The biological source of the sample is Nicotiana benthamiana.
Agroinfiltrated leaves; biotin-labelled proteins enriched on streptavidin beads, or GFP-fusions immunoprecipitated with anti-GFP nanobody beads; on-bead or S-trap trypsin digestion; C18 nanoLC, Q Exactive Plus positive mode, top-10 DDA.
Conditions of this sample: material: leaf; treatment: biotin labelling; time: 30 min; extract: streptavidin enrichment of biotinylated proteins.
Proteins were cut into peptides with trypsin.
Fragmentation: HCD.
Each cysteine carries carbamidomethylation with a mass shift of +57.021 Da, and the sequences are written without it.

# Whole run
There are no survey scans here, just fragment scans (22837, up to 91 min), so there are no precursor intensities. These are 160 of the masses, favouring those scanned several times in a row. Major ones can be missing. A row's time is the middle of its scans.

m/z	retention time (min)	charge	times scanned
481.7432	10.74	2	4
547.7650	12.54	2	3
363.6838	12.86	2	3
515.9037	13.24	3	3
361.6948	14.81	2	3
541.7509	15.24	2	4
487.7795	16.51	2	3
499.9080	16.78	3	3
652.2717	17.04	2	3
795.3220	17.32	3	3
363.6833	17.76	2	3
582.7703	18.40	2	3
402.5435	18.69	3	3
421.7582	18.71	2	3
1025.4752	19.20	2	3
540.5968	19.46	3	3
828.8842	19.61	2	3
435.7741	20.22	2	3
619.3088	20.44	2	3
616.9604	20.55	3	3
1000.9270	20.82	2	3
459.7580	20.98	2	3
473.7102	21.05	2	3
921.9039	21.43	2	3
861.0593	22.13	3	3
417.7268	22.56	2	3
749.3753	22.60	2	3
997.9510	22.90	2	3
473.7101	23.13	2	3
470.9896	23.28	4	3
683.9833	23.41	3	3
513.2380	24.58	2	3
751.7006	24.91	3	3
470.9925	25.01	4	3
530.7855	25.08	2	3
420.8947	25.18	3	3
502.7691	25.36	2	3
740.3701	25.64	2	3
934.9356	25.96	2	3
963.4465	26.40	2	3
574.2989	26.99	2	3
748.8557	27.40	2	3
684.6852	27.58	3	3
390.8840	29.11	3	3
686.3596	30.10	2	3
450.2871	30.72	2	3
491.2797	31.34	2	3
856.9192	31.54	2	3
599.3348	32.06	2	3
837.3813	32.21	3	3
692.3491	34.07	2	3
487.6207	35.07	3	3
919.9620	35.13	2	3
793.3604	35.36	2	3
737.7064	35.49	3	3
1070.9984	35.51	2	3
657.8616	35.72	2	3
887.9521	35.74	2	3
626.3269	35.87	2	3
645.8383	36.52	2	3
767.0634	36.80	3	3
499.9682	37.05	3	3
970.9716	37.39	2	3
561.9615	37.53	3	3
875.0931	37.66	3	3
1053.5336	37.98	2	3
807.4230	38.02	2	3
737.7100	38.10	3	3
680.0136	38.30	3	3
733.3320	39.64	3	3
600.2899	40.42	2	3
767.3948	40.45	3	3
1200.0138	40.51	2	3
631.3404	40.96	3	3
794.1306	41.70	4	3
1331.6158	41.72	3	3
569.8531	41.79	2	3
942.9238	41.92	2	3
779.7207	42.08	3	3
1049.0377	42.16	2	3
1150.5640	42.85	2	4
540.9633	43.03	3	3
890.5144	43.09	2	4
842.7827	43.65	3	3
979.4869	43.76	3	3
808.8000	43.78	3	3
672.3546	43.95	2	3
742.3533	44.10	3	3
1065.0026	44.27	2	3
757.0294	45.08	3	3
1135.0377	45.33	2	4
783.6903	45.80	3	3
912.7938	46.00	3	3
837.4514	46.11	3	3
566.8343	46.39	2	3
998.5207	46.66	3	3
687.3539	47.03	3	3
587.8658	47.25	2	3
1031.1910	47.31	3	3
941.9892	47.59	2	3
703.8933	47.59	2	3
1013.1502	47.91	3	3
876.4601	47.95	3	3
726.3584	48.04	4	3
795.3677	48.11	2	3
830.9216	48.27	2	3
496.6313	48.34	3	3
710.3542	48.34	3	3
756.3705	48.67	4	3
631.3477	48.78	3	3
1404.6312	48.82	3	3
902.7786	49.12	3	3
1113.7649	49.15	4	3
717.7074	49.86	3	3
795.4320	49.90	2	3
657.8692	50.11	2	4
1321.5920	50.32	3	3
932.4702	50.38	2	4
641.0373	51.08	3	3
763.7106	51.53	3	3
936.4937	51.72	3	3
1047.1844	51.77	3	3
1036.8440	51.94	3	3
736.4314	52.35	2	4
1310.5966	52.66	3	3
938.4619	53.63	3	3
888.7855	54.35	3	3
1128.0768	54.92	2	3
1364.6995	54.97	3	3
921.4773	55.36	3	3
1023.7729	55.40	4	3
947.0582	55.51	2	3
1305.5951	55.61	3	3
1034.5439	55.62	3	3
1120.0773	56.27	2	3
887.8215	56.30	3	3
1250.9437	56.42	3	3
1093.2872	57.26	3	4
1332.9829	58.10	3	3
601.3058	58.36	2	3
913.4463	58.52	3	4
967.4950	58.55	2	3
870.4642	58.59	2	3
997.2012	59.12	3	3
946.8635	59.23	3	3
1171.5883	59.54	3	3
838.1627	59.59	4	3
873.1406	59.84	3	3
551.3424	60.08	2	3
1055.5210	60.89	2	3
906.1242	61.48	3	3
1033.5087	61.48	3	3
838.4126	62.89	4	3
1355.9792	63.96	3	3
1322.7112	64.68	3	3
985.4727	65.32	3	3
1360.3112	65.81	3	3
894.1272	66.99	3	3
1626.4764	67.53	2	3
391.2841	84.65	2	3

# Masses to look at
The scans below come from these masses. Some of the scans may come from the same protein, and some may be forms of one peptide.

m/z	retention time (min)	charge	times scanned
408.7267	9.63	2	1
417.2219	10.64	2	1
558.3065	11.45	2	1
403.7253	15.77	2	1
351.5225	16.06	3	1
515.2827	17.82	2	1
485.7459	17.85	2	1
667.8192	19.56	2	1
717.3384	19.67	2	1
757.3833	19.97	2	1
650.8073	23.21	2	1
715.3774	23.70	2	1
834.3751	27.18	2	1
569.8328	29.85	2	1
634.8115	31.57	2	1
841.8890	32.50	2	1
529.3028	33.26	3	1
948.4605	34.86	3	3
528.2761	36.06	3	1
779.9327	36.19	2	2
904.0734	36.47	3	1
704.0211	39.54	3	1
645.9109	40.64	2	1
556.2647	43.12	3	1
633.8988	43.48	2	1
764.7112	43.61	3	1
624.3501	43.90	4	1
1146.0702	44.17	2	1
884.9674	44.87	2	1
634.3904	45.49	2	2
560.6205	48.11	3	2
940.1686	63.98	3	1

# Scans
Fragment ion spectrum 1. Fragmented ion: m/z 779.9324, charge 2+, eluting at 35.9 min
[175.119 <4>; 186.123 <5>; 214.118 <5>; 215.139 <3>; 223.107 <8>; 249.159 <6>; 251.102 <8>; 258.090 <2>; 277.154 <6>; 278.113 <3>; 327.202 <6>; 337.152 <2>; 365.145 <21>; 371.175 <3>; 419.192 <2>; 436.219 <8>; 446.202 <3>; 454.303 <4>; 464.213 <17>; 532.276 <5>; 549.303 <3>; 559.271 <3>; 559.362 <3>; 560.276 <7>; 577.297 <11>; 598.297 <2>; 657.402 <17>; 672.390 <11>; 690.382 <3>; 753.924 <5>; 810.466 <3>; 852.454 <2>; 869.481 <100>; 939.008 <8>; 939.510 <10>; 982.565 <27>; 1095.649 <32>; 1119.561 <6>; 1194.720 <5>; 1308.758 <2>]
Likeliest peptide: SYNVLIPDQGIALR (99%)
Protein: thioredoxin-dependent peroxiredoxin (LOC104217636, A0A1U7VIR8, Nicotiana sylvestris)
Identified fragments: 869.481 y_8; 1095.649 y_10; 982.565 y_9; 365.145 b_3; 464.213 b_4; 657.402 y_6; 577.297 b_5; 223.107 a_2; 436.219 a_4; 251.102 b_2; 560.276 b_5-NH3; 327.202 int. NVL; 186.123 int. NV-CO; 214.118 int. NV; 1194.720 y_11; 175.119 y_1; 549.303 a_5; 446.202 b_4-H2O; 690.382 b_6; 278.113 int. YN; 852.454 y_8-NH3; 337.152 a_3; 1308.758 y_12

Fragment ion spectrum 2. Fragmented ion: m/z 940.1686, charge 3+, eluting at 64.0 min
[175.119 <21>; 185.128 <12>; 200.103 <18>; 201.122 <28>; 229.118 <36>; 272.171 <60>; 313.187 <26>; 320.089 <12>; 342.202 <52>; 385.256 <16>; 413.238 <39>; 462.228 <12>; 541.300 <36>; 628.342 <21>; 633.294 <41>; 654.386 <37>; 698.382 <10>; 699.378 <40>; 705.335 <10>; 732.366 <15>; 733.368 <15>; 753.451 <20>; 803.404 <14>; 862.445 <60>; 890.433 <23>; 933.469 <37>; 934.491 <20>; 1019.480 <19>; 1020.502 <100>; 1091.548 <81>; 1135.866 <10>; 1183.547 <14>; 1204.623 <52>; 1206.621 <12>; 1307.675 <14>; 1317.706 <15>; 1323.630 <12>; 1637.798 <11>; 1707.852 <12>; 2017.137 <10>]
Likeliest peptide: DIIAQIVSASIAGDM[+15.9949]ILASAYANELPR (90%)
Protein: a variant or close relative of 60S ribosomal protein L5-like (LOC104247372, A0A1U7YC46, Nicotiana sylvestris)
Identified fragments: 1020.502 y_9; 1091.548 y_10; 272.171 y_2; 862.445 y_7; 1204.623 y_11; 342.202 b_3; 699.378 y_6; 413.238 b_4; 933.469 y_8; 654.386 b_6; 229.118 b_2; 541.300 b_5; 201.122 a_2; 313.187 int. IAQ; 175.119 y_1; 628.342 y_5; 753.451 b_7; 934.491 precursor-NH3+++; 200.103 int. AQ; 385.256 y_3; 1317.706 y_12; 1707.852 y_16; 185.128 int. IA; 320.089 int. GDM[+15.9949]

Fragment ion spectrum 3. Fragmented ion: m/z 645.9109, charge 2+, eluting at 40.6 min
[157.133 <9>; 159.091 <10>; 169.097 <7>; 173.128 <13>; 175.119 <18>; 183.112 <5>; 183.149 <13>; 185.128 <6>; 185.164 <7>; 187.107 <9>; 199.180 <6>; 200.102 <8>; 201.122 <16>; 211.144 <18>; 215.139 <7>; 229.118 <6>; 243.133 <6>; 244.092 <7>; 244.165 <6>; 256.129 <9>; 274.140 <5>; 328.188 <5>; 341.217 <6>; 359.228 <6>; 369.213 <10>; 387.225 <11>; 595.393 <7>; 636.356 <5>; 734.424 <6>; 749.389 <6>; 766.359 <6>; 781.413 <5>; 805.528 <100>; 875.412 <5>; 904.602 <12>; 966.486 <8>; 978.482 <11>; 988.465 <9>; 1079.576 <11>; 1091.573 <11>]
Likeliest peptide: VSSIVPLPLLPR (99%)
Protein: Probable acyl-activating enzyme 17, peroxisomal (LOC104235824, A0A1U7XN84, Nicotiana sylvestris)
Identified fragments: 805.528 y_7; 175.119 y_1; 211.144 int. PL; 201.122 int. SI; 183.149 int. PL-CO; 173.128 int. SI-CO; 904.602 y_8; 387.225 b_4; 369.213 b_4-H2O; 256.129 b_3-H2O; 187.107 b_2; 595.393 y_5; 169.097 b_2-H2O; 359.228 a_4; 274.140 b_3; 183.112 int. SI-H2O

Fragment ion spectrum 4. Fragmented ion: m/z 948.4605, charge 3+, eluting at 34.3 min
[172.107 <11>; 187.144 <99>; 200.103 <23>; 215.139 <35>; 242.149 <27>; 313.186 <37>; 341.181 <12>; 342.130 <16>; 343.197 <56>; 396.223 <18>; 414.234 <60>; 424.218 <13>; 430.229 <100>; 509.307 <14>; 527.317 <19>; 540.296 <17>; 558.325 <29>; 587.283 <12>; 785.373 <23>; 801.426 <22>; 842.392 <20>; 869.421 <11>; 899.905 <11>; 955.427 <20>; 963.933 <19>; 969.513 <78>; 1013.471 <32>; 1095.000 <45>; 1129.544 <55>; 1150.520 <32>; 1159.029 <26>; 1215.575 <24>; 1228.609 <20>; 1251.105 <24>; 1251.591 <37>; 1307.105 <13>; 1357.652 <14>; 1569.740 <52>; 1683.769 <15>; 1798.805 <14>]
Likeliest peptide: TLQALQYVQDNPDEVCPAGWKPGEK (99%)
Protein: thioredoxin-dependent peroxiredoxin (LOC104217636, A0A1U7VIR8, Nicotiana sylvestris)
Identified fragments: 430.229 y_4; 187.144 a_2; 969.513 y_9; 414.234 b_4; 343.197 b_3; 1129.544 y_10; 1569.740 y_14; 1095.000 y_19++; 313.186 int. LQA; 215.139 b_2; 1150.520 y_20-NH3++; 1013.471 y_18++; 558.325 y_5; 242.149 int. LQ; 1159.029 y_20++; 1215.575 y_21++; 785.373 y_14++; 200.103 int. QA; 801.426 y_7; 1228.609 y_11; 955.427 y_17-NH3++; 842.392 y_15++; 527.317 b_5; 963.933 y_17++; 396.223 b_4-H2O; 540.296 int. PAGWK; 342.130 int. PDE; 1683.769 y_15; 1357.652 y_12; 1798.805 y_16; 509.307 b_5-H2O; 899.905 y_16++; 172.107 int. QA-CO

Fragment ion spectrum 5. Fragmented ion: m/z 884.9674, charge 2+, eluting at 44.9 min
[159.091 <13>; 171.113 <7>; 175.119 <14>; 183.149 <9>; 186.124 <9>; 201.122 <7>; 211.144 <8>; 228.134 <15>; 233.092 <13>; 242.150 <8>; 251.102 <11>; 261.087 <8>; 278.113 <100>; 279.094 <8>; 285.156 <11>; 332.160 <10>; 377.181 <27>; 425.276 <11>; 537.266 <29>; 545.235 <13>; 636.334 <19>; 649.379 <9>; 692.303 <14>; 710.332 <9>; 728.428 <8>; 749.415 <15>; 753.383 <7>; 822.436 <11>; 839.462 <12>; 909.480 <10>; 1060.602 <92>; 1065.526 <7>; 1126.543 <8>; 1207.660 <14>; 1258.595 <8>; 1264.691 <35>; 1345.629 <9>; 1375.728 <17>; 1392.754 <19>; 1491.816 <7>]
Likeliest peptide: YNVQGFPTILVFGADK (99%)
Protein: protein disulfide-isomerase (LOC104249871, A0A1U7YZY3, Nicotiana sylvestris)
Identified fragments: 278.113 b_2; 1060.602 y_10; 1264.691 y_12; 537.266 y_5; 377.181 b_3; 636.334 y_6; 1392.754 y_13; 1375.728 y_13-NH3; 228.134 int. VQ; 749.415 y_7; 692.303 b_6-NH3; 1207.660 y_11; 545.235 b_5-NH3; 425.276 int. PTIL; 285.156 int. VQG; 261.087 b_2-NH3; 1491.816 y_14

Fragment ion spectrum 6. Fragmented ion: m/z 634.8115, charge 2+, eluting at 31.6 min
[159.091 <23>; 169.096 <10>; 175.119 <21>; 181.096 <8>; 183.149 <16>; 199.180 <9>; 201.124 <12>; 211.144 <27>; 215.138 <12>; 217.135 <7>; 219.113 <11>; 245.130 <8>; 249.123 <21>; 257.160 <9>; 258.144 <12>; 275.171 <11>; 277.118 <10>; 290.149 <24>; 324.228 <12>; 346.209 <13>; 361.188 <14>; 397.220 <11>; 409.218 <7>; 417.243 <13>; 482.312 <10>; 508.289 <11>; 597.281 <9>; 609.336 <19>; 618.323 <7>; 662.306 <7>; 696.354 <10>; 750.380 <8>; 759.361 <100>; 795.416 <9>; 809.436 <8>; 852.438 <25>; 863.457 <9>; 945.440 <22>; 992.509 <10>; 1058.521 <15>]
Likeliest peptide: AGAEMLVMAYGR (90%)
Protein: UDP-glucose 4,6-dehydratase (LOC104226119, A0A1U7W8H4, Nicotiana sylvestris)
Identified fragments: 175.119 y_1; 696.354 y_6; 597.281 y_5; 809.436 y_7

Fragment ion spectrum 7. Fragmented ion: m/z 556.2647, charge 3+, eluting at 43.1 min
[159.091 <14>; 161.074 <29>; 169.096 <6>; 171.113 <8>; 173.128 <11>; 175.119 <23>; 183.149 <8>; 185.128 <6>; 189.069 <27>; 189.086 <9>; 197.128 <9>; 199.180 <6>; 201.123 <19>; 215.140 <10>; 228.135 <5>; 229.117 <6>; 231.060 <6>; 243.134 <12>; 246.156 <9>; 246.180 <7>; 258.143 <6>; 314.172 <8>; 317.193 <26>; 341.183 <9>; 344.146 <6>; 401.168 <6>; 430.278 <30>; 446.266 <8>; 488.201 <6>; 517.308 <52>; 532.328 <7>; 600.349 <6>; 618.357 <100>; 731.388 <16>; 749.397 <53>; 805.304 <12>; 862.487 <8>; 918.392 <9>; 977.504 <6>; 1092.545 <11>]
Likeliest peptide: GMESGIDDIMTSLAAR (99%)
Protein: ferredoxin--NADP(+) reductase (A0A481NUV9, Nicotiana benthamiana)
Identified fragments: 618.357 y_6; 749.397 y_7; 517.308 y_5; 430.278 y_4; 161.074 a_2; 189.069 b_2; 317.193 y_3; 175.119 y_1; 201.123 int. SL; 731.388 y_7-H2O; 805.304 b_8; 1092.545 y_10; 173.128 int. SL-CO; 246.156 y_2; 189.086 int. TS; 918.392 b_9; 862.487 y_8; 171.113 int. GI; 258.143 int. SGI; 185.128 int. LA; 229.117 int. ID; 401.168 int. GIDD; 977.504 y_9; 231.060 int. DD; 600.349 y_6-H2O; 344.146 int. IDD

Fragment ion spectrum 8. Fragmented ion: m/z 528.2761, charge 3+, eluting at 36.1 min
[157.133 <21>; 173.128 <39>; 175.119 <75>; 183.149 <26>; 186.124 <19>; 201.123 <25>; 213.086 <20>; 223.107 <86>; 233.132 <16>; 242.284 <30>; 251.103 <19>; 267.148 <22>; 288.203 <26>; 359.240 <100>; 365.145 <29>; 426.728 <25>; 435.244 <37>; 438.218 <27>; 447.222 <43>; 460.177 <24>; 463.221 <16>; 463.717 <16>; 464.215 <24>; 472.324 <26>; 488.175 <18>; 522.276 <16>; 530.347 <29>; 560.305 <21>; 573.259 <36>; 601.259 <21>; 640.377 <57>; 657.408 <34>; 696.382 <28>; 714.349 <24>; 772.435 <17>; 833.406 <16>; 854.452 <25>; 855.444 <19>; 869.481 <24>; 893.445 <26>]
Likeliest peptide: not identified

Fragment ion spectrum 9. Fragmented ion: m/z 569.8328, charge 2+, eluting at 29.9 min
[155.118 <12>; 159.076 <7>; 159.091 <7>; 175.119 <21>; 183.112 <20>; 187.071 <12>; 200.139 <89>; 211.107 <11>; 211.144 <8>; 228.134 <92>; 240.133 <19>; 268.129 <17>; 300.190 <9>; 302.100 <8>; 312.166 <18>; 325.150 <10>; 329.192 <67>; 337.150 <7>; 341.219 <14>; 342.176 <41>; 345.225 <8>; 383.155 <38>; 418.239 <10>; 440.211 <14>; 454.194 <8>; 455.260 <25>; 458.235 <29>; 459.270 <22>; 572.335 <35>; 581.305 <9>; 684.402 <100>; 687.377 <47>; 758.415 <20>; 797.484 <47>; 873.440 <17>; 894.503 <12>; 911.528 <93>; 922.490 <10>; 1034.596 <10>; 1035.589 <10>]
Likeliest peptide: NLNLIIEPGR (99%)
Protein: diaminopimelate decarboxylase (LOC104226168, A0A1U7WQ51, Nicotiana sylvestris)
Identified fragments: 684.402 y_6; 911.528 y_8; 228.134 b_2; 200.139 a_2; 329.192 y_3; 797.484 y_7; 342.176 b_3; 458.235 y_4; 455.260 b_4; 175.119 y_1; 312.166 y_3-NH3; 341.219 int. LNL; 894.503 y_8-NH3; 211.107 b_2-NH3; 325.150 b_3-NH3

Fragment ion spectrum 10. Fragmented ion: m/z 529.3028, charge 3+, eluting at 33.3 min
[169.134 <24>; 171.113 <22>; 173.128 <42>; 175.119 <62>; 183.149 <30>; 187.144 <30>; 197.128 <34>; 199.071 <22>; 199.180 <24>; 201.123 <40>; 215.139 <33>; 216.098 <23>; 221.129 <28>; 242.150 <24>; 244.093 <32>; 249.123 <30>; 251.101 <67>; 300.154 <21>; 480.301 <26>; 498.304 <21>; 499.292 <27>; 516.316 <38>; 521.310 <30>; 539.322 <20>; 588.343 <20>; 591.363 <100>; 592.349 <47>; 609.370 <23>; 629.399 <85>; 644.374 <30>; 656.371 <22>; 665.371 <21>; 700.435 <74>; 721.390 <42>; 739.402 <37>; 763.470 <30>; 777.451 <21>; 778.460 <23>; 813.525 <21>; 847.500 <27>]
Likeliest peptide: EAKPIAEFALQQIK (90%)
Protein: protein disulfide-isomerase (LOC104249871, A0A1U7YZY3, Nicotiana sylvestris)
Identified fragments: 629.399 y_5; 700.435 y_6; 592.349 b_6-H2O; 721.390 b_7-H2O; 516.316 y_4; 739.402 b_7; 521.310 b_5-H2O; 847.500 y_7; 499.292 y_4-NH3; 498.304 y_4-H2O; 539.322 b_5

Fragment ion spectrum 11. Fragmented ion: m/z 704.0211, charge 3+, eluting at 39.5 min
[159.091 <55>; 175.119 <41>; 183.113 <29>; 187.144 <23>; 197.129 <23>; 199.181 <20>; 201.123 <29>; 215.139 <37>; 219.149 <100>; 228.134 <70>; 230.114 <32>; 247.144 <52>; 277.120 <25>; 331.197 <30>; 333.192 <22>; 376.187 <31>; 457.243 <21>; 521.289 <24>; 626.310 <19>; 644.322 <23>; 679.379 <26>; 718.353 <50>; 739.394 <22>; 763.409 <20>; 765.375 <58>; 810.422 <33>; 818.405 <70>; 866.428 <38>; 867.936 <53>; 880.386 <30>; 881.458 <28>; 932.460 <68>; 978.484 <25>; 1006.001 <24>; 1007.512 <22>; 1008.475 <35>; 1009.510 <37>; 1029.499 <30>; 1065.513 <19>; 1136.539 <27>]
Likeliest peptide: VFEVSLADLQKDEDQAFR (99%)
Protein: a variant or close relative of Small ribosomal subunit protein eS1 (cyc07, Q285L8, Nicotiana tabacum)
Identified fragments: 219.149 a_2; 818.405 y_14++; 932.460 y_16++; 867.936 y_15++; 247.144 b_2; 718.353 y_12++; 175.119 y_1; 1008.475 y_8; 376.187 b_3; 880.386 y_7; 201.123 int. SL; 183.113 int. SL-H2O; 1136.539 y_9; 277.120 int. FE; 521.289 y_4; 1006.001 y_17++; 457.243 b_4-H2O

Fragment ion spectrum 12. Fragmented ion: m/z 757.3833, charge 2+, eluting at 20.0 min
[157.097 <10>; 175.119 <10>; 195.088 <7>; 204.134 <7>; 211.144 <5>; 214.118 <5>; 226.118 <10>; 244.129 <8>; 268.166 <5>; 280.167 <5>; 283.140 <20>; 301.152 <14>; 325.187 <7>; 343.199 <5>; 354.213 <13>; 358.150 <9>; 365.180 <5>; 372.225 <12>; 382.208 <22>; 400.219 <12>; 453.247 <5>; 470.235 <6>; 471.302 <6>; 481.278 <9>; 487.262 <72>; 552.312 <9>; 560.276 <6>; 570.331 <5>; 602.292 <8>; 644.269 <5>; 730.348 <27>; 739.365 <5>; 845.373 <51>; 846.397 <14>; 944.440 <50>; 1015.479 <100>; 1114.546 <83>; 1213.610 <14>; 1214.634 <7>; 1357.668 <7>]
Likeliest peptide: GVGSVVAVDQDPNTR (99%)
Protein: Photosystem I reaction center subunit IV B, chloroplastic (PSAEB, Q41229, Nicotiana sylvestris)
Identified fragments: 1015.479 y_9; 1114.546 y_10; 487.262 y_4; 845.373 y_7; 944.440 y_8; 730.348 y_6; 382.208 b_5-H2O; 283.140 b_4-H2O; 301.152 b_4; 1213.610 y_11; 400.219 b_5; 372.225 a_5; 226.118 int. VGS-H2O; 175.119 y_1; 157.097 b_2; 552.312 b_7-H2O; 481.278 b_6-H2O; 602.292 y_5; 244.129 int. VGS; 1357.668 y_13; 470.235 y_4-NH3; 214.118 b_3; 343.199 int. VGSV

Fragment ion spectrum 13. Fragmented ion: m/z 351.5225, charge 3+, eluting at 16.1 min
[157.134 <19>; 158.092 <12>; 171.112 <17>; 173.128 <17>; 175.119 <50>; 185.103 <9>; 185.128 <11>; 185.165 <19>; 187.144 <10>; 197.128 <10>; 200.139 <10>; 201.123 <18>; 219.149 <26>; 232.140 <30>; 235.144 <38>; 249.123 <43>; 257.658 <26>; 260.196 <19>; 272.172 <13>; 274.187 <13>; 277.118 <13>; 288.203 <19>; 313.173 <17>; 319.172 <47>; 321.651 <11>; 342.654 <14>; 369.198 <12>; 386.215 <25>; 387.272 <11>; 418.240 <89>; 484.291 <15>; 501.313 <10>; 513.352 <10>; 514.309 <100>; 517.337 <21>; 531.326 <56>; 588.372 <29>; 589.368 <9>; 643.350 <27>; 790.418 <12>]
Likeliest peptide: YVFEPNRK (90%)
Protein: UDP-glucose 4,6-dehydratase (LOC104226119, A0A1U7W8H4, Nicotiana sylvestris)
Identified fragments: 514.309 y_4; 235.144 a_2; 643.350 y_5; 257.658 y_4++; 313.173 y_5-H2O++; 790.418 y_6

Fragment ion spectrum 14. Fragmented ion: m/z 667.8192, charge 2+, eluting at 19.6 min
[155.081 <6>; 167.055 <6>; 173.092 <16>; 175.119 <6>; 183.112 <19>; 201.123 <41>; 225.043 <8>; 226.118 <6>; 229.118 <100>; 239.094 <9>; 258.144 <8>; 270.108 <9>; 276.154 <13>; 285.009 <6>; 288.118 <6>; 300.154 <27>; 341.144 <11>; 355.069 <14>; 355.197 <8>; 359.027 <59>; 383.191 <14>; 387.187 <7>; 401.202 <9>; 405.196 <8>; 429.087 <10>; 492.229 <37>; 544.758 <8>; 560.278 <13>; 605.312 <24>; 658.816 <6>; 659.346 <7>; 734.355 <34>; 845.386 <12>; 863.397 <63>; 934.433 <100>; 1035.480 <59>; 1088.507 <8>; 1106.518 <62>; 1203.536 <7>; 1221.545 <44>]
Likeliest peptide: LDATAEELSEEK (99%)
Protein: Malate dehydrogenase (MD1, Q9FSF0, Nicotiana tabacum)
Identified fragments: 934.433 y_8; 229.118 b_2; 863.397 y_7; 1106.518 y_10; 1035.480 y_9; 1221.545 y_11; 201.123 a_2; 492.229 y_4; 734.355 y_6; 300.154 b_3; 605.312 y_5; 173.092 int. AT; 383.191 b_4-H2O; 276.154 y_2; 845.386 y_7-H2O; 270.108 int. DAT-H2O; 401.202 b_4; 405.196 y_3; 258.144 y_2-H2O; 1088.507 y_10-H2O; 544.758 y_10-H2O++; 1203.536 y_11-H2O; 387.187 y_3-H2O; 288.118 int. DAT; 658.816 precursor-H2O++; 155.081 int. AT-H2O

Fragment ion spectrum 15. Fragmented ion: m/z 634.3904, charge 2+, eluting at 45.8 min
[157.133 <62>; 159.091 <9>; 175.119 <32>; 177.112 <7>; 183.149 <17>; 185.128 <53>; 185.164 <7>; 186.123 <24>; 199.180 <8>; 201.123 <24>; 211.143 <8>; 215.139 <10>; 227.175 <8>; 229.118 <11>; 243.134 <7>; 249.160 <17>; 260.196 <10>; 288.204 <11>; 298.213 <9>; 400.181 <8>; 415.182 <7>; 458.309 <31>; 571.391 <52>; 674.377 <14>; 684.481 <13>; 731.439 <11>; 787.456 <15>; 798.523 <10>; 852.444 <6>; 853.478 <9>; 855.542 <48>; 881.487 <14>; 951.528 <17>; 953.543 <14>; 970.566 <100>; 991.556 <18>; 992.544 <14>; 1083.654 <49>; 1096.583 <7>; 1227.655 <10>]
Likeliest peptide: ALLNGDILGLIR (99%)
Protein: Aldehyde dehydrogenase (LOC104237629, A0A1U7XDH2, Nicotiana sylvestris) (or a close relative)
Identified fragments: 970.566 y_9; 157.133 a_2; 185.128 b_2; 571.391 y_5; 1083.654 y_10; 175.119 y_1; 458.309 y_4; 201.123 int. DI-CO; 953.543 y_9-NH3; 684.481 y_6; 288.204 y_2; 229.118 int. DI; 298.213 b_3; 400.181 int. LNGD; 199.180 int. LL-CO; 227.175 int. LL

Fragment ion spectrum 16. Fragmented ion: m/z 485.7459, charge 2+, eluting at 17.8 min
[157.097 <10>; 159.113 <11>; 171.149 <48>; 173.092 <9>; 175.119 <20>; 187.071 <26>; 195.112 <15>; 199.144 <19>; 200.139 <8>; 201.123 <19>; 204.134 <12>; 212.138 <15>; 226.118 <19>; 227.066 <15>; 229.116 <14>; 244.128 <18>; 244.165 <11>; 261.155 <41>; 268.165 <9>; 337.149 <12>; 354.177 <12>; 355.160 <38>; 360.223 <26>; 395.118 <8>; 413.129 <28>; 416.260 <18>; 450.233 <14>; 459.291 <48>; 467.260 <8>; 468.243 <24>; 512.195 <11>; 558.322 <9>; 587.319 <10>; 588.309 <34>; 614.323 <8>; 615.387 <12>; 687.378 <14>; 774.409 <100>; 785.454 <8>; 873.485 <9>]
Likeliest peptide: [-17.0265]-QDEGVVVNK (99%)
Protein: ferredoxin--NADP(+) reductase (A0A481NUV9, Nicotiana benthamiana)
Identified fragments: 459.291 y_4; 261.155 y_2; 413.129 b_4; 360.223 y_3; 244.128 y_2-NH3; 227.066 b_2; 615.387 y_6; 512.195 b_5; 395.118 b_4-H2O

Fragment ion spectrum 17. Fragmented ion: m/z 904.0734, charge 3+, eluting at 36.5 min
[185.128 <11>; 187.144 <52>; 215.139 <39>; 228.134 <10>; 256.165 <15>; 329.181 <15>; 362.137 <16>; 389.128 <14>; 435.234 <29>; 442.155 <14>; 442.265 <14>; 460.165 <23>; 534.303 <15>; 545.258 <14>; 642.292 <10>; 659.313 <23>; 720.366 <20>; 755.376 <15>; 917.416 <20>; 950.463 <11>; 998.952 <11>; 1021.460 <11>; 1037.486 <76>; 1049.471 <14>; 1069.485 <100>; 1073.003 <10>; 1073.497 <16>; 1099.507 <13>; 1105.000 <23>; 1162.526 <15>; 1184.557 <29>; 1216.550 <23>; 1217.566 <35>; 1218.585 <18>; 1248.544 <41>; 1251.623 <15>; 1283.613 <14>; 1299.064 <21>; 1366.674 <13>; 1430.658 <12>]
Likeliest peptide: ITGDDAPGETWHM[+15.9949]VFSTEGEVPYR (99%)
Protein: ferredoxin--NADP(+) reductase (A0A481NUV9, Nicotiana benthamiana)
Identified fragments: 1069.485 y_18++; 1037.486 y_9; 187.144 a_2; 1248.544 y_22++; 215.139 b_2; 1184.557 y_10; 435.234 y_3; 1105.000 y_19++; 1299.064 y_23++; 720.366 y_6; 1073.497 y_19-CH4SO++ isotope; 534.303 y_4; 1162.526 y_20++; 389.128 int. TGDD; 1283.613 y_11; 1430.658 y_12; 950.463 y_8; 1073.003 y_19-CH4SO++

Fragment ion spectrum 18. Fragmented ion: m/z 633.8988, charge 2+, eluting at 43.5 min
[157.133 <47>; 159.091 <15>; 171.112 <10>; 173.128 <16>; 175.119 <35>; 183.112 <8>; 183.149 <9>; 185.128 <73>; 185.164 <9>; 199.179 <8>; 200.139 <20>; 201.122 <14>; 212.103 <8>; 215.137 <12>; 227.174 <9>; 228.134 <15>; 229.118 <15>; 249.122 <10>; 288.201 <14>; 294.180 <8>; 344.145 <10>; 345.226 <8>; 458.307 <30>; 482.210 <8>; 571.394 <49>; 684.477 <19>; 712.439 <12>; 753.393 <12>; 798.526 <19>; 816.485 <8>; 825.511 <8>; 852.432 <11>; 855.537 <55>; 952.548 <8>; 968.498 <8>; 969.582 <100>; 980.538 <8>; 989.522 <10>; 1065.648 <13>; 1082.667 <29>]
Likeliest peptide: ALLNGNILGLIR (99%)
Protein: Aldehyde dehydrogenase (LOC104237629, A0A1U7XDH2, Nicotiana sylvestris)
Identified fragments: 969.582 y_9; 185.128 b_2; 855.537 y_8; 571.394 y_5; 157.133 a_2; 175.119 y_1; 458.307 y_4; 1082.667 y_10; 200.139 int. LN-CO; 798.526 y_7; 684.477 y_6; 228.134 int. LN; 288.201 y_2; 1065.648 y_10-NH3; 171.112 int. LG; 227.174 int. LL; 199.179 int. LL-CO; 952.548 y_9-NH3

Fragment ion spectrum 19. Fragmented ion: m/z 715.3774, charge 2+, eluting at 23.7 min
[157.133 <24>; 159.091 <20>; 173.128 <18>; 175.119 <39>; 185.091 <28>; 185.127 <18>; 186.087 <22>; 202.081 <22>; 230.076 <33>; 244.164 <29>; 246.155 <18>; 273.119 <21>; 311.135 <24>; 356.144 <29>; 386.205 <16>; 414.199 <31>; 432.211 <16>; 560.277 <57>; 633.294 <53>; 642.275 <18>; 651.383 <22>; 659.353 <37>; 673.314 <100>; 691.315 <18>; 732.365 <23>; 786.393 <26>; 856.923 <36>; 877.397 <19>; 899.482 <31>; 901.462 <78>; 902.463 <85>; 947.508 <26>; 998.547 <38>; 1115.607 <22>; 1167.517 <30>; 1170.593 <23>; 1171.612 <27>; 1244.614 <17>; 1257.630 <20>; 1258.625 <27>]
Likeliest peptide: TSGSVVLIPDGEQK (90%)
Protein: Probable quinone oxidoreductase (LOC104218370, A0A1U7VXP2, Nicotiana sylvestris)
Identified fragments: 673.314 y_6; 998.547 y_9; 414.199 b_5-H2O; 899.482 y_8; 786.393 y_7; 432.211 b_5; 386.205 y_3-H2O

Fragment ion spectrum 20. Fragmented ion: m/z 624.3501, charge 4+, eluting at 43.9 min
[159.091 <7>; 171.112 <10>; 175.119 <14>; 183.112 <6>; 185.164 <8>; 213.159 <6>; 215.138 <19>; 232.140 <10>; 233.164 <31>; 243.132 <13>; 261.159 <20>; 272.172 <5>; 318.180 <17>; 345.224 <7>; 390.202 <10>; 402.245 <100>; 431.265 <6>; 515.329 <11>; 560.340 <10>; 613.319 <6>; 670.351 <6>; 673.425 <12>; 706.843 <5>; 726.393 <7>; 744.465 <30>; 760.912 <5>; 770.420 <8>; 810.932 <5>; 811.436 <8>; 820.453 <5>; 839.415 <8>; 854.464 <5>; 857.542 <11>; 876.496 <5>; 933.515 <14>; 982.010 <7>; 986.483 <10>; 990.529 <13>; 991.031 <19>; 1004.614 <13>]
Likeliest peptide: GLFIIDKEGVIQHSTINNLGIGR (99%)
Protein: thioredoxin-dependent peroxiredoxin (LOC104217636, A0A1U7VIR8, Nicotiana sylvestris)
Identified fragments: 402.245 y_4; 233.164 int. LF-CO; 261.159 int. LF; 991.031 b_18++ isotope; 215.138 int. TI; 318.180 b_3; 175.119 y_1; 933.515 b_17++; 990.529 b_18++; 515.329 y_5; 171.112 b_2; 232.140 y_2; 185.164 int. VI-CO; 811.436 b_15-NH3++; 982.010 b_18-NH3++; 345.224 y_3; 431.265 b_4; 213.159 int. VI; 810.932 b_15-H2O++; 876.496 b_16++; 854.464 y_16++; 760.912 b_14-NH3++

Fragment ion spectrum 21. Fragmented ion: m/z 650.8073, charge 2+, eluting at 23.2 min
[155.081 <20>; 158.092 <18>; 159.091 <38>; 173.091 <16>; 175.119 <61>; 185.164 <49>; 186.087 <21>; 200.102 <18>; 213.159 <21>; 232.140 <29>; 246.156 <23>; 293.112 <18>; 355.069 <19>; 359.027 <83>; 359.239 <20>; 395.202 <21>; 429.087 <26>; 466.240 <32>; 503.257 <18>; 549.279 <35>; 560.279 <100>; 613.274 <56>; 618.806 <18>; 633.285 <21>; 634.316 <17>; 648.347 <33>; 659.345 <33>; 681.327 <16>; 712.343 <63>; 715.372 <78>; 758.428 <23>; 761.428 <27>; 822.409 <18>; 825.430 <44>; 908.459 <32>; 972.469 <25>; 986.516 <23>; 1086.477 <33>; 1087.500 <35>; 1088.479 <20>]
Likeliest peptide: AGAEM[+15.9949]LVM[+15.9949]AYGR (99%)
Protein: UDP-glucose 4,6-dehydratase (LOC104226119, A0A1U7W8H4, Nicotiana sylvestris)
Identified fragments: 712.343 y_6; 175.119 y_1; 613.274 y_5; 825.430 y_7; 549.279 y_5-CH4SO; 648.347 y_6-CH4SO; 908.459 y_8-CH4SO; 466.240 y_4; 232.140 y_2; 761.428 y_7-CH4SO; 972.469 y_8; 395.202 y_3; 200.102 b_3; 618.806 precursor-CH4SO++; 158.092 y_1-NH3

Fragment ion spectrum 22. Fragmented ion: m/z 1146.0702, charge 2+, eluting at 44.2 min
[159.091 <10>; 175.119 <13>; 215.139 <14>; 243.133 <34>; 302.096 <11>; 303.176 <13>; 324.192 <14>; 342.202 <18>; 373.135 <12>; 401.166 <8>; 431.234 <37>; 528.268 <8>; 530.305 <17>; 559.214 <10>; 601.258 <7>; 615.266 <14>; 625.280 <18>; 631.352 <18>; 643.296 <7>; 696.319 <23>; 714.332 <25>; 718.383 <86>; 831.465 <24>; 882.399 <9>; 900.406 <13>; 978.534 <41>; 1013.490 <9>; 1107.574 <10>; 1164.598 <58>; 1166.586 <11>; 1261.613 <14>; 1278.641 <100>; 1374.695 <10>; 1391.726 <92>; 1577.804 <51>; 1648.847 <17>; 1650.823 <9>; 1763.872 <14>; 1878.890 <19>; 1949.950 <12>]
Likeliest peptide: ELVADDAWLNGEFISTVQQR (99%)
Protein: Malate dehydrogenase (MD1, Q9FSF0, Nicotiana tabacum)
Identified fragments: 1278.641 y_11; 1391.726 y_12; 718.383 y_6; 1164.598 y_10; 1577.804 y_13; 978.534 y_8; 431.234 y_3; 243.133 b_2; 714.332 b_7; 831.465 y_7; 696.319 b_7-H2O; 1878.890 y_16; 625.280 b_6-H2O; 342.202 b_3; 631.352 y_5; 1648.847 y_14; 530.305 y_4; 1763.872 y_15; 215.139 a_2; 324.192 b_3-H2O; 1261.613 y_11-NH3; 900.406 b_8; 303.176 y_2; 175.119 y_1; 373.135 int. ADDA; 1949.950 y_17; 302.096 int. ADD; 1374.695 y_12-NH3; 1107.574 y_9; 159.091 immonium W; 1013.490 b_9; 882.399 b_8-H2O; 401.166 int. VADD; 528.268 b_5; 643.296 b_6

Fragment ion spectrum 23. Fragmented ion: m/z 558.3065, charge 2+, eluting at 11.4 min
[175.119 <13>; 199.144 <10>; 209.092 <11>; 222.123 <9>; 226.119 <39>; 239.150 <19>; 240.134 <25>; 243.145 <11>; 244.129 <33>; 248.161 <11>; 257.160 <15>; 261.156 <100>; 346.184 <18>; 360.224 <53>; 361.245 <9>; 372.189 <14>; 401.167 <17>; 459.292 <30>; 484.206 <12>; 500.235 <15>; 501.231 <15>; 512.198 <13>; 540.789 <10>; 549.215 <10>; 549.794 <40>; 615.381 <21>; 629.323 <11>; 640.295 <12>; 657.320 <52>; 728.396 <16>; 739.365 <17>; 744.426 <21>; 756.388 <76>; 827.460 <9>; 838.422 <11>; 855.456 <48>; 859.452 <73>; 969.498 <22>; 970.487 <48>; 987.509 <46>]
Against scan 16, this peptide measures about 145.12 Da heavier. Shared peaks include scan 16's y_2, y_3, y_4 and y_6. Moved by the same mass: that scan's b_2 to 372.189 (b_3 here), b_5 to 657.320 (b_6 here).
Likeliest peptide: KQDEGVVVNK (99%)
Protein: ferredoxin--NADP(+) reductase (A0A481NUV9, Nicotiana benthamiana)
Identified fragments: 261.156 y_2; 756.388 b_7; 859.452 y_8; 360.224 y_3; 657.320 b_6; 855.456 b_8; 970.487 y_9-NH3; 987.509 y_9; 549.794 precursor-NH3++; 244.129 y_2-NH3; 459.292 y_4; 240.134 b_2-NH3; 969.498 b_9; 615.381 y_6; 744.426 y_7; 239.150 b_2-H2O; 739.365 b_7-NH3; 401.167 int. DEGV; 728.396 a_7; 257.160 b_2; 501.231 b_4; 372.189 b_3; 640.295 b_6-NH3; 484.206 b_4-NH3; 629.323 a_6; 838.422 b_8-NH3; 243.145 y_2-H2O; 199.144 int. VV; 827.460 a_8

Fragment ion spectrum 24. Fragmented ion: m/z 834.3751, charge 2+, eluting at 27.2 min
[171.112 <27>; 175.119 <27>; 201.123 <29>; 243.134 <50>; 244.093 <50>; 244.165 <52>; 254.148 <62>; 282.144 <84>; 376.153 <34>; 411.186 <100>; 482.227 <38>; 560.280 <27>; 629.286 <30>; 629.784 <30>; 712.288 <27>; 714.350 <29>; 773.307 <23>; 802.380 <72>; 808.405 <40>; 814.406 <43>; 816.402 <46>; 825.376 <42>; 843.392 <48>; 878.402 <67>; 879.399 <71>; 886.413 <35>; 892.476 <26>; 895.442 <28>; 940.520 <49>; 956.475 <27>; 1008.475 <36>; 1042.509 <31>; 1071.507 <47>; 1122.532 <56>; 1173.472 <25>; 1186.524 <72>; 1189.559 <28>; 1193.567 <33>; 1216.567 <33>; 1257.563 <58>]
Likeliest peptide: [-17.0265]-QGLEADDLEEM[+15.9949]YKK (99%)
Protein: 60S ribosomal protein L5-like (LOC104247372, A0A1U7YC46, Nicotiana sylvestris)
Identified fragments: 411.186 b_4; 282.144 b_3; 802.380 precursor-CH4SO++; 1186.524 y_9; 254.148 a_3; 1257.563 y_10; 1122.532 y_9-CH4SO; 843.392 y_6; 1071.507 y_8; 825.376 b_8; 482.227 b_5; 1193.567 y_10-CH4SO; 629.784 y_10++ isotope; 629.286 y_10++; 714.350 y_5; 956.475 y_7; 712.288 b_7; 892.476 y_7-CH4SO

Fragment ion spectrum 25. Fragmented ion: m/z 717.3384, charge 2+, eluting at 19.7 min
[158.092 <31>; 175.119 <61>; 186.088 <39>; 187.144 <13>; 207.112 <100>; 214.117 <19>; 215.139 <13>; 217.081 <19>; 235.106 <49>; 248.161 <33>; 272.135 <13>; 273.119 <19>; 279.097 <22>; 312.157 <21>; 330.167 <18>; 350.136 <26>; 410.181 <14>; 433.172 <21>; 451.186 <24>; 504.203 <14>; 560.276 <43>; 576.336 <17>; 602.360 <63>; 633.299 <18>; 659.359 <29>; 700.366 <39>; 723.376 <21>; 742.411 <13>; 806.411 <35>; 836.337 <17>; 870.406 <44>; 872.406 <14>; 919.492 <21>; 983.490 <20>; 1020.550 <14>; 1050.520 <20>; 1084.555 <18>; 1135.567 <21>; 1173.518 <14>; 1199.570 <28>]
Likeliest peptide: AYDTIM[+15.9949]M[+15.9949]SQLTK (99%)
Protein: Uncharacterized protein LOC104244588 isoform X1 (LOC104244588, A0A1U7YHP4, Nicotiana sylvestris)
Identified fragments: 207.112 a_2; 235.106 b_2; 870.406 y_7; 806.411 y_7-CH4SO; 248.161 y_2; 1199.570 y_10; 350.136 b_3; 451.186 b_4; 312.157 int. DTI-H2O; 723.376 y_6; 919.492 y_8-CH4SO; 433.172 b_4-H2O; 1135.567 y_10-CH4SO; 983.490 y_8; 1084.555 y_9; 330.167 int. DTI; 576.336 y_5

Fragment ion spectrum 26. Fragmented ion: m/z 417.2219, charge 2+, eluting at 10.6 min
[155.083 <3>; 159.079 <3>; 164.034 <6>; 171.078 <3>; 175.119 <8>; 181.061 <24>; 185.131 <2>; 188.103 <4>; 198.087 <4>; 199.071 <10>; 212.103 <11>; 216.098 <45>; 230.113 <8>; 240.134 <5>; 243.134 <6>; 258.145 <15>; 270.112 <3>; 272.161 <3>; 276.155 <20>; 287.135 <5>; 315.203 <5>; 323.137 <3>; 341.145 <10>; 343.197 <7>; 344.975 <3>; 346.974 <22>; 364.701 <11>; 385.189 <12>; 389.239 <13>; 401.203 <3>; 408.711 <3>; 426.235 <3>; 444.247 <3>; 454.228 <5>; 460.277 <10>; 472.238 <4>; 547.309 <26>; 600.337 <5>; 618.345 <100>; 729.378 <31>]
Likeliest peptide: SQASALEK (99%)
Protein: Malate dehydrogenase (MD1, Q9FSF0, Nicotiana tabacum)
Identified fragments: 618.345 y_6; 216.098 b_2; 729.378 y_7-NH3; 547.309 y_5; 276.155 y_2; 258.145 y_2-H2O; 389.239 y_3; 364.701 y_7-H2O++; 212.103 int. ASA-H2O; 460.277 y_4; 199.071 b_2-NH3; 230.113 int. ASA; 343.197 int. ASAL; 243.134 int. LE; 600.337 y_6-H2O; 287.135 b_3; 198.087 b_2-H2O; 188.103 a_2; 270.112 b_3-NH3; 401.203 int. SALE; 272.161 int. SAL; 408.711 precursor-NH3++

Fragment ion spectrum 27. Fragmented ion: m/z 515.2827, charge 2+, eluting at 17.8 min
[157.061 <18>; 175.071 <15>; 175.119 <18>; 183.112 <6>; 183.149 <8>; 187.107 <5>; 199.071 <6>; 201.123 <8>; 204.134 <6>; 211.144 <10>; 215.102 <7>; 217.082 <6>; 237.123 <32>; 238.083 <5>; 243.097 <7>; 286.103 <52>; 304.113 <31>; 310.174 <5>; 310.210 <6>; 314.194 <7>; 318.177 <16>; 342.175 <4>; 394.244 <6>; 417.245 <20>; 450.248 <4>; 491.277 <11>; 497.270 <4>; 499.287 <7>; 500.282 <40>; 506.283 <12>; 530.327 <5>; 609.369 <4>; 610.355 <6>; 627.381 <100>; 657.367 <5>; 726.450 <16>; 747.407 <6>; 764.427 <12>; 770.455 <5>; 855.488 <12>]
Likeliest peptide: SSEVPLVGNK (99%)
Protein: a variant or close relative of thioredoxin-dependent peroxiredoxin (LOC104217636, A0A1U7VIR8, Nicotiana sylvestris)
Identified fragments: 627.381 y_6; 286.103 b_3-H2O; 304.113 b_3; 417.245 y_4; 157.061 b_2-H2O; 318.177 y_3; 726.450 y_7; 175.071 b_2; 855.488 y_8; 211.144 int. PL; 183.149 int. PL-CO; 314.194 y_6++; 199.071 int. SE-H2O; 610.355 y_6-NH3; 310.210 int. VPL; 217.082 int. SE; 530.327 y_5

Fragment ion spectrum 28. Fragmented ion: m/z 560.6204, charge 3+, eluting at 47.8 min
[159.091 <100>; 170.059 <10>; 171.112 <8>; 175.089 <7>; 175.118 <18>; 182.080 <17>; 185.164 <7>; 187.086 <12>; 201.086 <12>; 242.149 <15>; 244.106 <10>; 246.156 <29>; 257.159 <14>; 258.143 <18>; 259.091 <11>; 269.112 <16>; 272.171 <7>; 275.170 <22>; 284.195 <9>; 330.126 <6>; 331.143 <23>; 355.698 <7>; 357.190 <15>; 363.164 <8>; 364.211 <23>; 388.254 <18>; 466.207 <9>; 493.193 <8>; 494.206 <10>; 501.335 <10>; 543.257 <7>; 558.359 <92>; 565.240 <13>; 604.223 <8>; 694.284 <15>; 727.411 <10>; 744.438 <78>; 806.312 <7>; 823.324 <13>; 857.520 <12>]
Likeliest peptide: MAQYAEELWGLLQK (99%)
Protein: ferredoxin--NADP(+) reductase (A0A481NUV9, Nicotiana benthamiana)
Identified fragments: 159.091 immonium W; 558.359 y_5; 744.438 y_6; 364.211 y_6-NH3++; 331.143 b_3; 275.170 y_2; 258.143 y_2-NH3; 388.254 y_3; 242.149 int. LQ; 694.284 b_6; 357.190 int. LWG; 257.159 y_2-H2O; 823.324 b_7; 565.240 b_5; 857.520 y_7; 201.086 int. AE; 259.091 int. EE; 727.411 y_6-NH3; 501.335 y_4; 494.206 b_4; 244.106 int. WG; 466.207 a_4; 284.195 int. GLL; 493.193 int. YAEE; 363.164 int. AQY; 171.112 int. GL; 175.089 a_2; 330.126 int. AEE

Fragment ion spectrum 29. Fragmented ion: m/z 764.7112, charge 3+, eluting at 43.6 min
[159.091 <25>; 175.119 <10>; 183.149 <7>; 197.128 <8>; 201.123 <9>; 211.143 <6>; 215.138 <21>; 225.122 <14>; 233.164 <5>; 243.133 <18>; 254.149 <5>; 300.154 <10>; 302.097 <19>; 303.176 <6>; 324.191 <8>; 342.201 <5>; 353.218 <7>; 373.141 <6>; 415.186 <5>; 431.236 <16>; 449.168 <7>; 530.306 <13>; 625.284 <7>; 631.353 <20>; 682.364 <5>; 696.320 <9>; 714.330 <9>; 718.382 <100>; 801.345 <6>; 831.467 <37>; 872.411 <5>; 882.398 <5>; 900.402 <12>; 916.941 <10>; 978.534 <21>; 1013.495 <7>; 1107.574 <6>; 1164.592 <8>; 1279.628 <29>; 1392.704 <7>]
Compared with scan 22, this peptide measures about 0.99 Da heavier. The peaks in common include that scan's y_3, y_4, y_5, y_6, y_7, y_8, y_9 and y_10. Moved by the same mass: that scan's y_11 to 1279.628, y_12 to 1392.704.
Likeliest peptide: ELVADDAWLN[+0.9840]GEFISTVQQR (99%)
Protein: Malate dehydrogenase (MD1, Q9FSF0, Nicotiana tabacum)
Identified fragments: 718.382 y_6; 831.467 y_7; 1279.628 y_11; 159.091 immonium W; 215.138 a_2; 978.534 y_8; 631.353 y_5; 302.097 int. ADD; 243.133 b_2; 431.236 y_3; 225.122 b_2-H2O; 530.306 y_4; 900.402 b_8; 175.119 y_1; 201.123 int. IS; 714.330 b_7; 696.320 b_7-H2O; 324.191 b_3-H2O; 1164.592 y_10; 1392.704 y_12; 1013.495 b_9; 449.168 int. N[+0.9840]GEF; 625.284 b_6-H2O; 303.176 y_2; 1107.574 y_9; 342.201 b_3; 882.398 b_8-H2O; 872.411 a_8

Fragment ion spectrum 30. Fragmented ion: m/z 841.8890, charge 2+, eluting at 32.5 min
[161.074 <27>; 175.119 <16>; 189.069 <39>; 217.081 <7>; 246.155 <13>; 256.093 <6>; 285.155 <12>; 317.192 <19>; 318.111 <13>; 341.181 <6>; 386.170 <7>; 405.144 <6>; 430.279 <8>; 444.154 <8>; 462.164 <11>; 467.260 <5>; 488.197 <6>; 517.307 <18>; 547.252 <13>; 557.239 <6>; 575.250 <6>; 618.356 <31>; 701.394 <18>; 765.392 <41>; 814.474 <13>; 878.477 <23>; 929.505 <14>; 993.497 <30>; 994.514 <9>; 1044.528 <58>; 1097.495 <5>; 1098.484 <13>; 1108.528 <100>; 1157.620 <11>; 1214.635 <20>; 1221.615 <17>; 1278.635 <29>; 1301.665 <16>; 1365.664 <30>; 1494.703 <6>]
Relative to scan 7, the neutral mass is about 15.99 Da heavier. Shared peaks include that scan's b_2, y_1, y_2, y_3, y_4, y_5 and y_6. Moved by the same mass: scan 7's y_7 to 765.392, y_8 to 878.477, y_9 to 993.497, y_10 to 1108.528.
Likeliest peptide: GMESGIDDIM[+15.9949]TSLAAR (99%)
Protein: ferredoxin--NADP(+) reductase (A0A481NUV9, Nicotiana benthamiana)
Identified fragments: 1108.528 y_10; 1044.528 y_10-CH4SO; 765.392 y_7; 189.069 b_2; 618.356 y_6; 993.497 y_9; 1365.664 y_13; 1278.635 y_12; 161.074 a_2; 878.477 y_8; 1214.635 y_12-CH4SO; 317.192 y_3; 517.307 y_5; 701.394 y_7-CH4SO; 1221.615 y_11; 1301.665 y_13-CH4SO; 175.119 y_1; 929.505 y_9-CH4SO; 246.155 y_2; 547.252 a_6; 318.111 b_3; 814.474 y_8-CH4SO; 462.164 b_5; 1157.620 y_11-CH4SO; 430.279 y_4; 444.154 b_5-H2O; 217.081 int. ES; 1494.703 y_14; 575.250 b_6; 557.239 b_6-H2O; 405.144 b_4

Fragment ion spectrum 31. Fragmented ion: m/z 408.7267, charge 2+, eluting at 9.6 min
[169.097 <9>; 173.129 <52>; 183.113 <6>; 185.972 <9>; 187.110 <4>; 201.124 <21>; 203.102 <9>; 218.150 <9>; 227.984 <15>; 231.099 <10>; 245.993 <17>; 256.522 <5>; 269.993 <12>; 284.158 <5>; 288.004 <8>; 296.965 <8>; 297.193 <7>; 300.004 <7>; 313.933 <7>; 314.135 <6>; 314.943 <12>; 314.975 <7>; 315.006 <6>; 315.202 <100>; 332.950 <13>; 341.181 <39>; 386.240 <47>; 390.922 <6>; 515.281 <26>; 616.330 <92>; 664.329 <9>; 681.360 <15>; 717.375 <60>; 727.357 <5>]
Likeliest peptide: VTTEAPAK (99%)
Protein: ferredoxin--NADP(+) reductase (A0A481NUV9, Nicotiana benthamiana)
Identified fragments: 315.202 y_3; 616.330 y_6; 717.375 y_7; 173.129 a_2; 386.240 y_4; 515.281 y_5; 201.124 b_2; 231.099 int. TE; 218.150 y_2; 203.102 int. TT; 169.097 int. AP; 297.193 y_3-H2O; 183.113 b_2-H2O; 284.158 b_3-H2O

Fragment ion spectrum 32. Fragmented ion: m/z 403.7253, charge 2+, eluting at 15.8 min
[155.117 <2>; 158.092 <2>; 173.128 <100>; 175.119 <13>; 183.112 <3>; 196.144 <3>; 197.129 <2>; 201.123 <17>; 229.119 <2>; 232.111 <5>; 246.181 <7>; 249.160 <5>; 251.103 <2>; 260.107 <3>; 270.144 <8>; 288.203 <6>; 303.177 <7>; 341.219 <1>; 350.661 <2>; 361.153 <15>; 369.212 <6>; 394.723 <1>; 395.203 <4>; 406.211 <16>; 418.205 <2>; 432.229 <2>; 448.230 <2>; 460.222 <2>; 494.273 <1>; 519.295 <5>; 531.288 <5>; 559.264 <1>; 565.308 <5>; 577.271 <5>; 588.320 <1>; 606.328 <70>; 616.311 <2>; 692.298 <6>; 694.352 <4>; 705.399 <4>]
Likeliest peptide: TVSLCVK (90%)
Protein: ferredoxin--NADP(+) reductase (A0A481NUV9, Nicotiana benthamiana)
Identified fragments: 173.128 a_2; 606.328 y_5; 201.123 b_2; 406.211 y_3; 361.153 int. SLC; 270.144 b_3-H2O; 246.181 y_2; 232.111 int. CV-CO; 519.295 y_4; 705.399 y_6; 260.107 int. CV; 183.112 b_2-H2O; 460.222 int. VSLC; 588.320 y_5-H2O; 394.723 precursor-H2O++

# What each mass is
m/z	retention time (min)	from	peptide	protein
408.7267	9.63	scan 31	VTTEAPAK	ferredoxin--NADP(+) reductase (A0A481NUV9)
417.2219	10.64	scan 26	SQASALEK	MD1
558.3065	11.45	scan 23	KQDEGVVVNK	ferredoxin--NADP(+) reductase (A0A481NUV9)
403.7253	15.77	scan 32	TVSLCVK	ferredoxin--NADP(+) reductase (A0A481NUV9)
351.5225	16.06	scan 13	YVFEPNRK	UDP-glucose 4,6-dehydratase (A0A1U7W8H4)
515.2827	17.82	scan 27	SSEVPLVGNK	a variant or close relative of thioredoxin-dependent peroxiredoxin (A0A1U7VIR8)
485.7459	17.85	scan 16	[-17.0265]-QDEGVVVNK	ferredoxin--NADP(+) reductase (A0A481NUV9)
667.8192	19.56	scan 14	LDATAEELSEEK	MD1
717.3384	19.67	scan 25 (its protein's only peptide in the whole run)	AYDTIM[+15.9949]M[+15.9949]SQLTK	Uncharacterized protein LOC104244588 isoform X1 (A0A1U7YHP4) (rests on one peptide)
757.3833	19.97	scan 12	GVGSVVAVDQDPNTR	PSAEB
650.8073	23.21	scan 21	AGAEM[+15.9949]LVM[+15.9949]AYGR	UDP-glucose 4,6-dehydratase (A0A1U7W8H4)
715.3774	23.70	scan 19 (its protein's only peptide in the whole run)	TSGSVVLIPDGEQK	Probable quinone oxidoreductase (A0A1U7VXP2) (rests on one peptide)
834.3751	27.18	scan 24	[-17.0265]-QGLEADDLEEM[+15.9949]YKK	60S ribosomal protein L5-like (A0A1U7YC46)
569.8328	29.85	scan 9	NLNLIIEPGR	diaminopimelate decarboxylase (A0A1U7WQ51)
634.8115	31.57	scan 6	AGAEMLVMAYGR	UDP-glucose 4,6-dehydratase (A0A1U7W8H4)
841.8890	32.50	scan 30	GMESGIDDIM[+15.9949]TSLAAR	ferredoxin--NADP(+) reductase (A0A481NUV9)
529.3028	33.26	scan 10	EAKPIAEFALQQIK	protein disulfide-isomerase (A0A1U7YZY3)
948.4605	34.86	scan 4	TLQALQYVQDNPDEVCPAGWKPGEK	thioredoxin-dependent peroxiredoxin (A0A1U7VIR8)
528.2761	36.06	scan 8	unlabelled	-
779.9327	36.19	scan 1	SYNVLIPDQGIALR	thioredoxin-dependent peroxiredoxin (A0A1U7VIR8)
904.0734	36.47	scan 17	ITGDDAPGETWHM[+15.9949]VFSTEGEVPYR	ferredoxin--NADP(+) reductase (A0A481NUV9)
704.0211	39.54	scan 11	VFEVSLADLQKDEDQAFR	a variant or close relative of cyc07
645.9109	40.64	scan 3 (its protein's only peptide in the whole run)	VSSIVPLPLLPR	Probable acyl-activating enzyme 17, peroxisomal (A0A1U7XN84) (rests on one peptide)
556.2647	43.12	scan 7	GMESGIDDIMTSLAAR	ferredoxin--NADP(+) reductase (A0A481NUV9)
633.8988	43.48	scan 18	ALLNGNILGLIR	Aldehyde dehydrogenase (A0A1U7XDH2)
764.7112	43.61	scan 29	ELVADDAWLN[+0.9840]GEFISTVQQR	MD1
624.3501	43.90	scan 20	GLFIIDKEGVIQHSTINNLGIGR	thioredoxin-dependent peroxiredoxin (A0A1U7VIR8)
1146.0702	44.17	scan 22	ELVADDAWLNGEFISTVQQR	MD1
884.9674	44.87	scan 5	YNVQGFPTILVFGADK	protein disulfide-isomerase (A0A1U7YZY3)
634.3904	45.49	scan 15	ALLNGDILGLIR	Aldehyde dehydrogenase (A0A1U7XDH2) (or a close relative)
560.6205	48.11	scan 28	MAQYAEELWGLLQK	ferredoxin--NADP(+) reductase (A0A481NUV9)
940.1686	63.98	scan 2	DIIAQIVSASIAGDM[+15.9949]ILASAYANELPR	a variant or close relative of 60S ribosomal protein L5-like (A0A1U7YC46)

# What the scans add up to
- Scans 1, 4, 20 and 27: 4 peptides of thioredoxin-dependent peroxiredoxin (LOC104217636, A0A1U7VIR8, Nicotiana sylvestris) or of its close relatives.
- Scans 2 and 24: 2 peptides of 60S ribosomal protein L5-like (LOC104247372, A0A1U7YC46, Nicotiana sylvestris) or of its close relatives.
- Scans 5 and 10: 2 peptides of protein disulfide-isomerase (LOC104249871, A0A1U7YZY3, Nicotiana sylvestris). These scans cover residues 121-134 and 224-239 of its 432 residues.
- Scans 6, 13 and 21: 2 peptides of UDP-glucose 4,6-dehydratase (LOC104226119, A0A1U7W8H4, Nicotiana sylvestris). These scans cover residues 164-175 and 661-668 of its 671 residues.
- Scans 7, 16, 17, 23, 28, 30, 31 and 32: 7 peptides of ferredoxin--NADP(+) reductase (A0A481NUV9, Nicotiana benthamiana). These scans cover residues 56-63, 70-79, 96-119, 158-164, 299-312 and 324-339 of its 362 residues.
- Scans 14, 22, 26 and 29: 3 peptides of Malate dehydrogenase (MD1, Q9FSF0, Nicotiana tabacum). These scans cover residues 112-119, 212-231 and 313-324 of its 332 residues.
- Scans 15 and 18: 2 peptides of Aldehyde dehydrogenase (LOC104237629, A0A1U7XDH2, Nicotiana sylvestris). These scans cover residues 461-472 of its 477 residues. 1 of the peptides could also come from a close relative.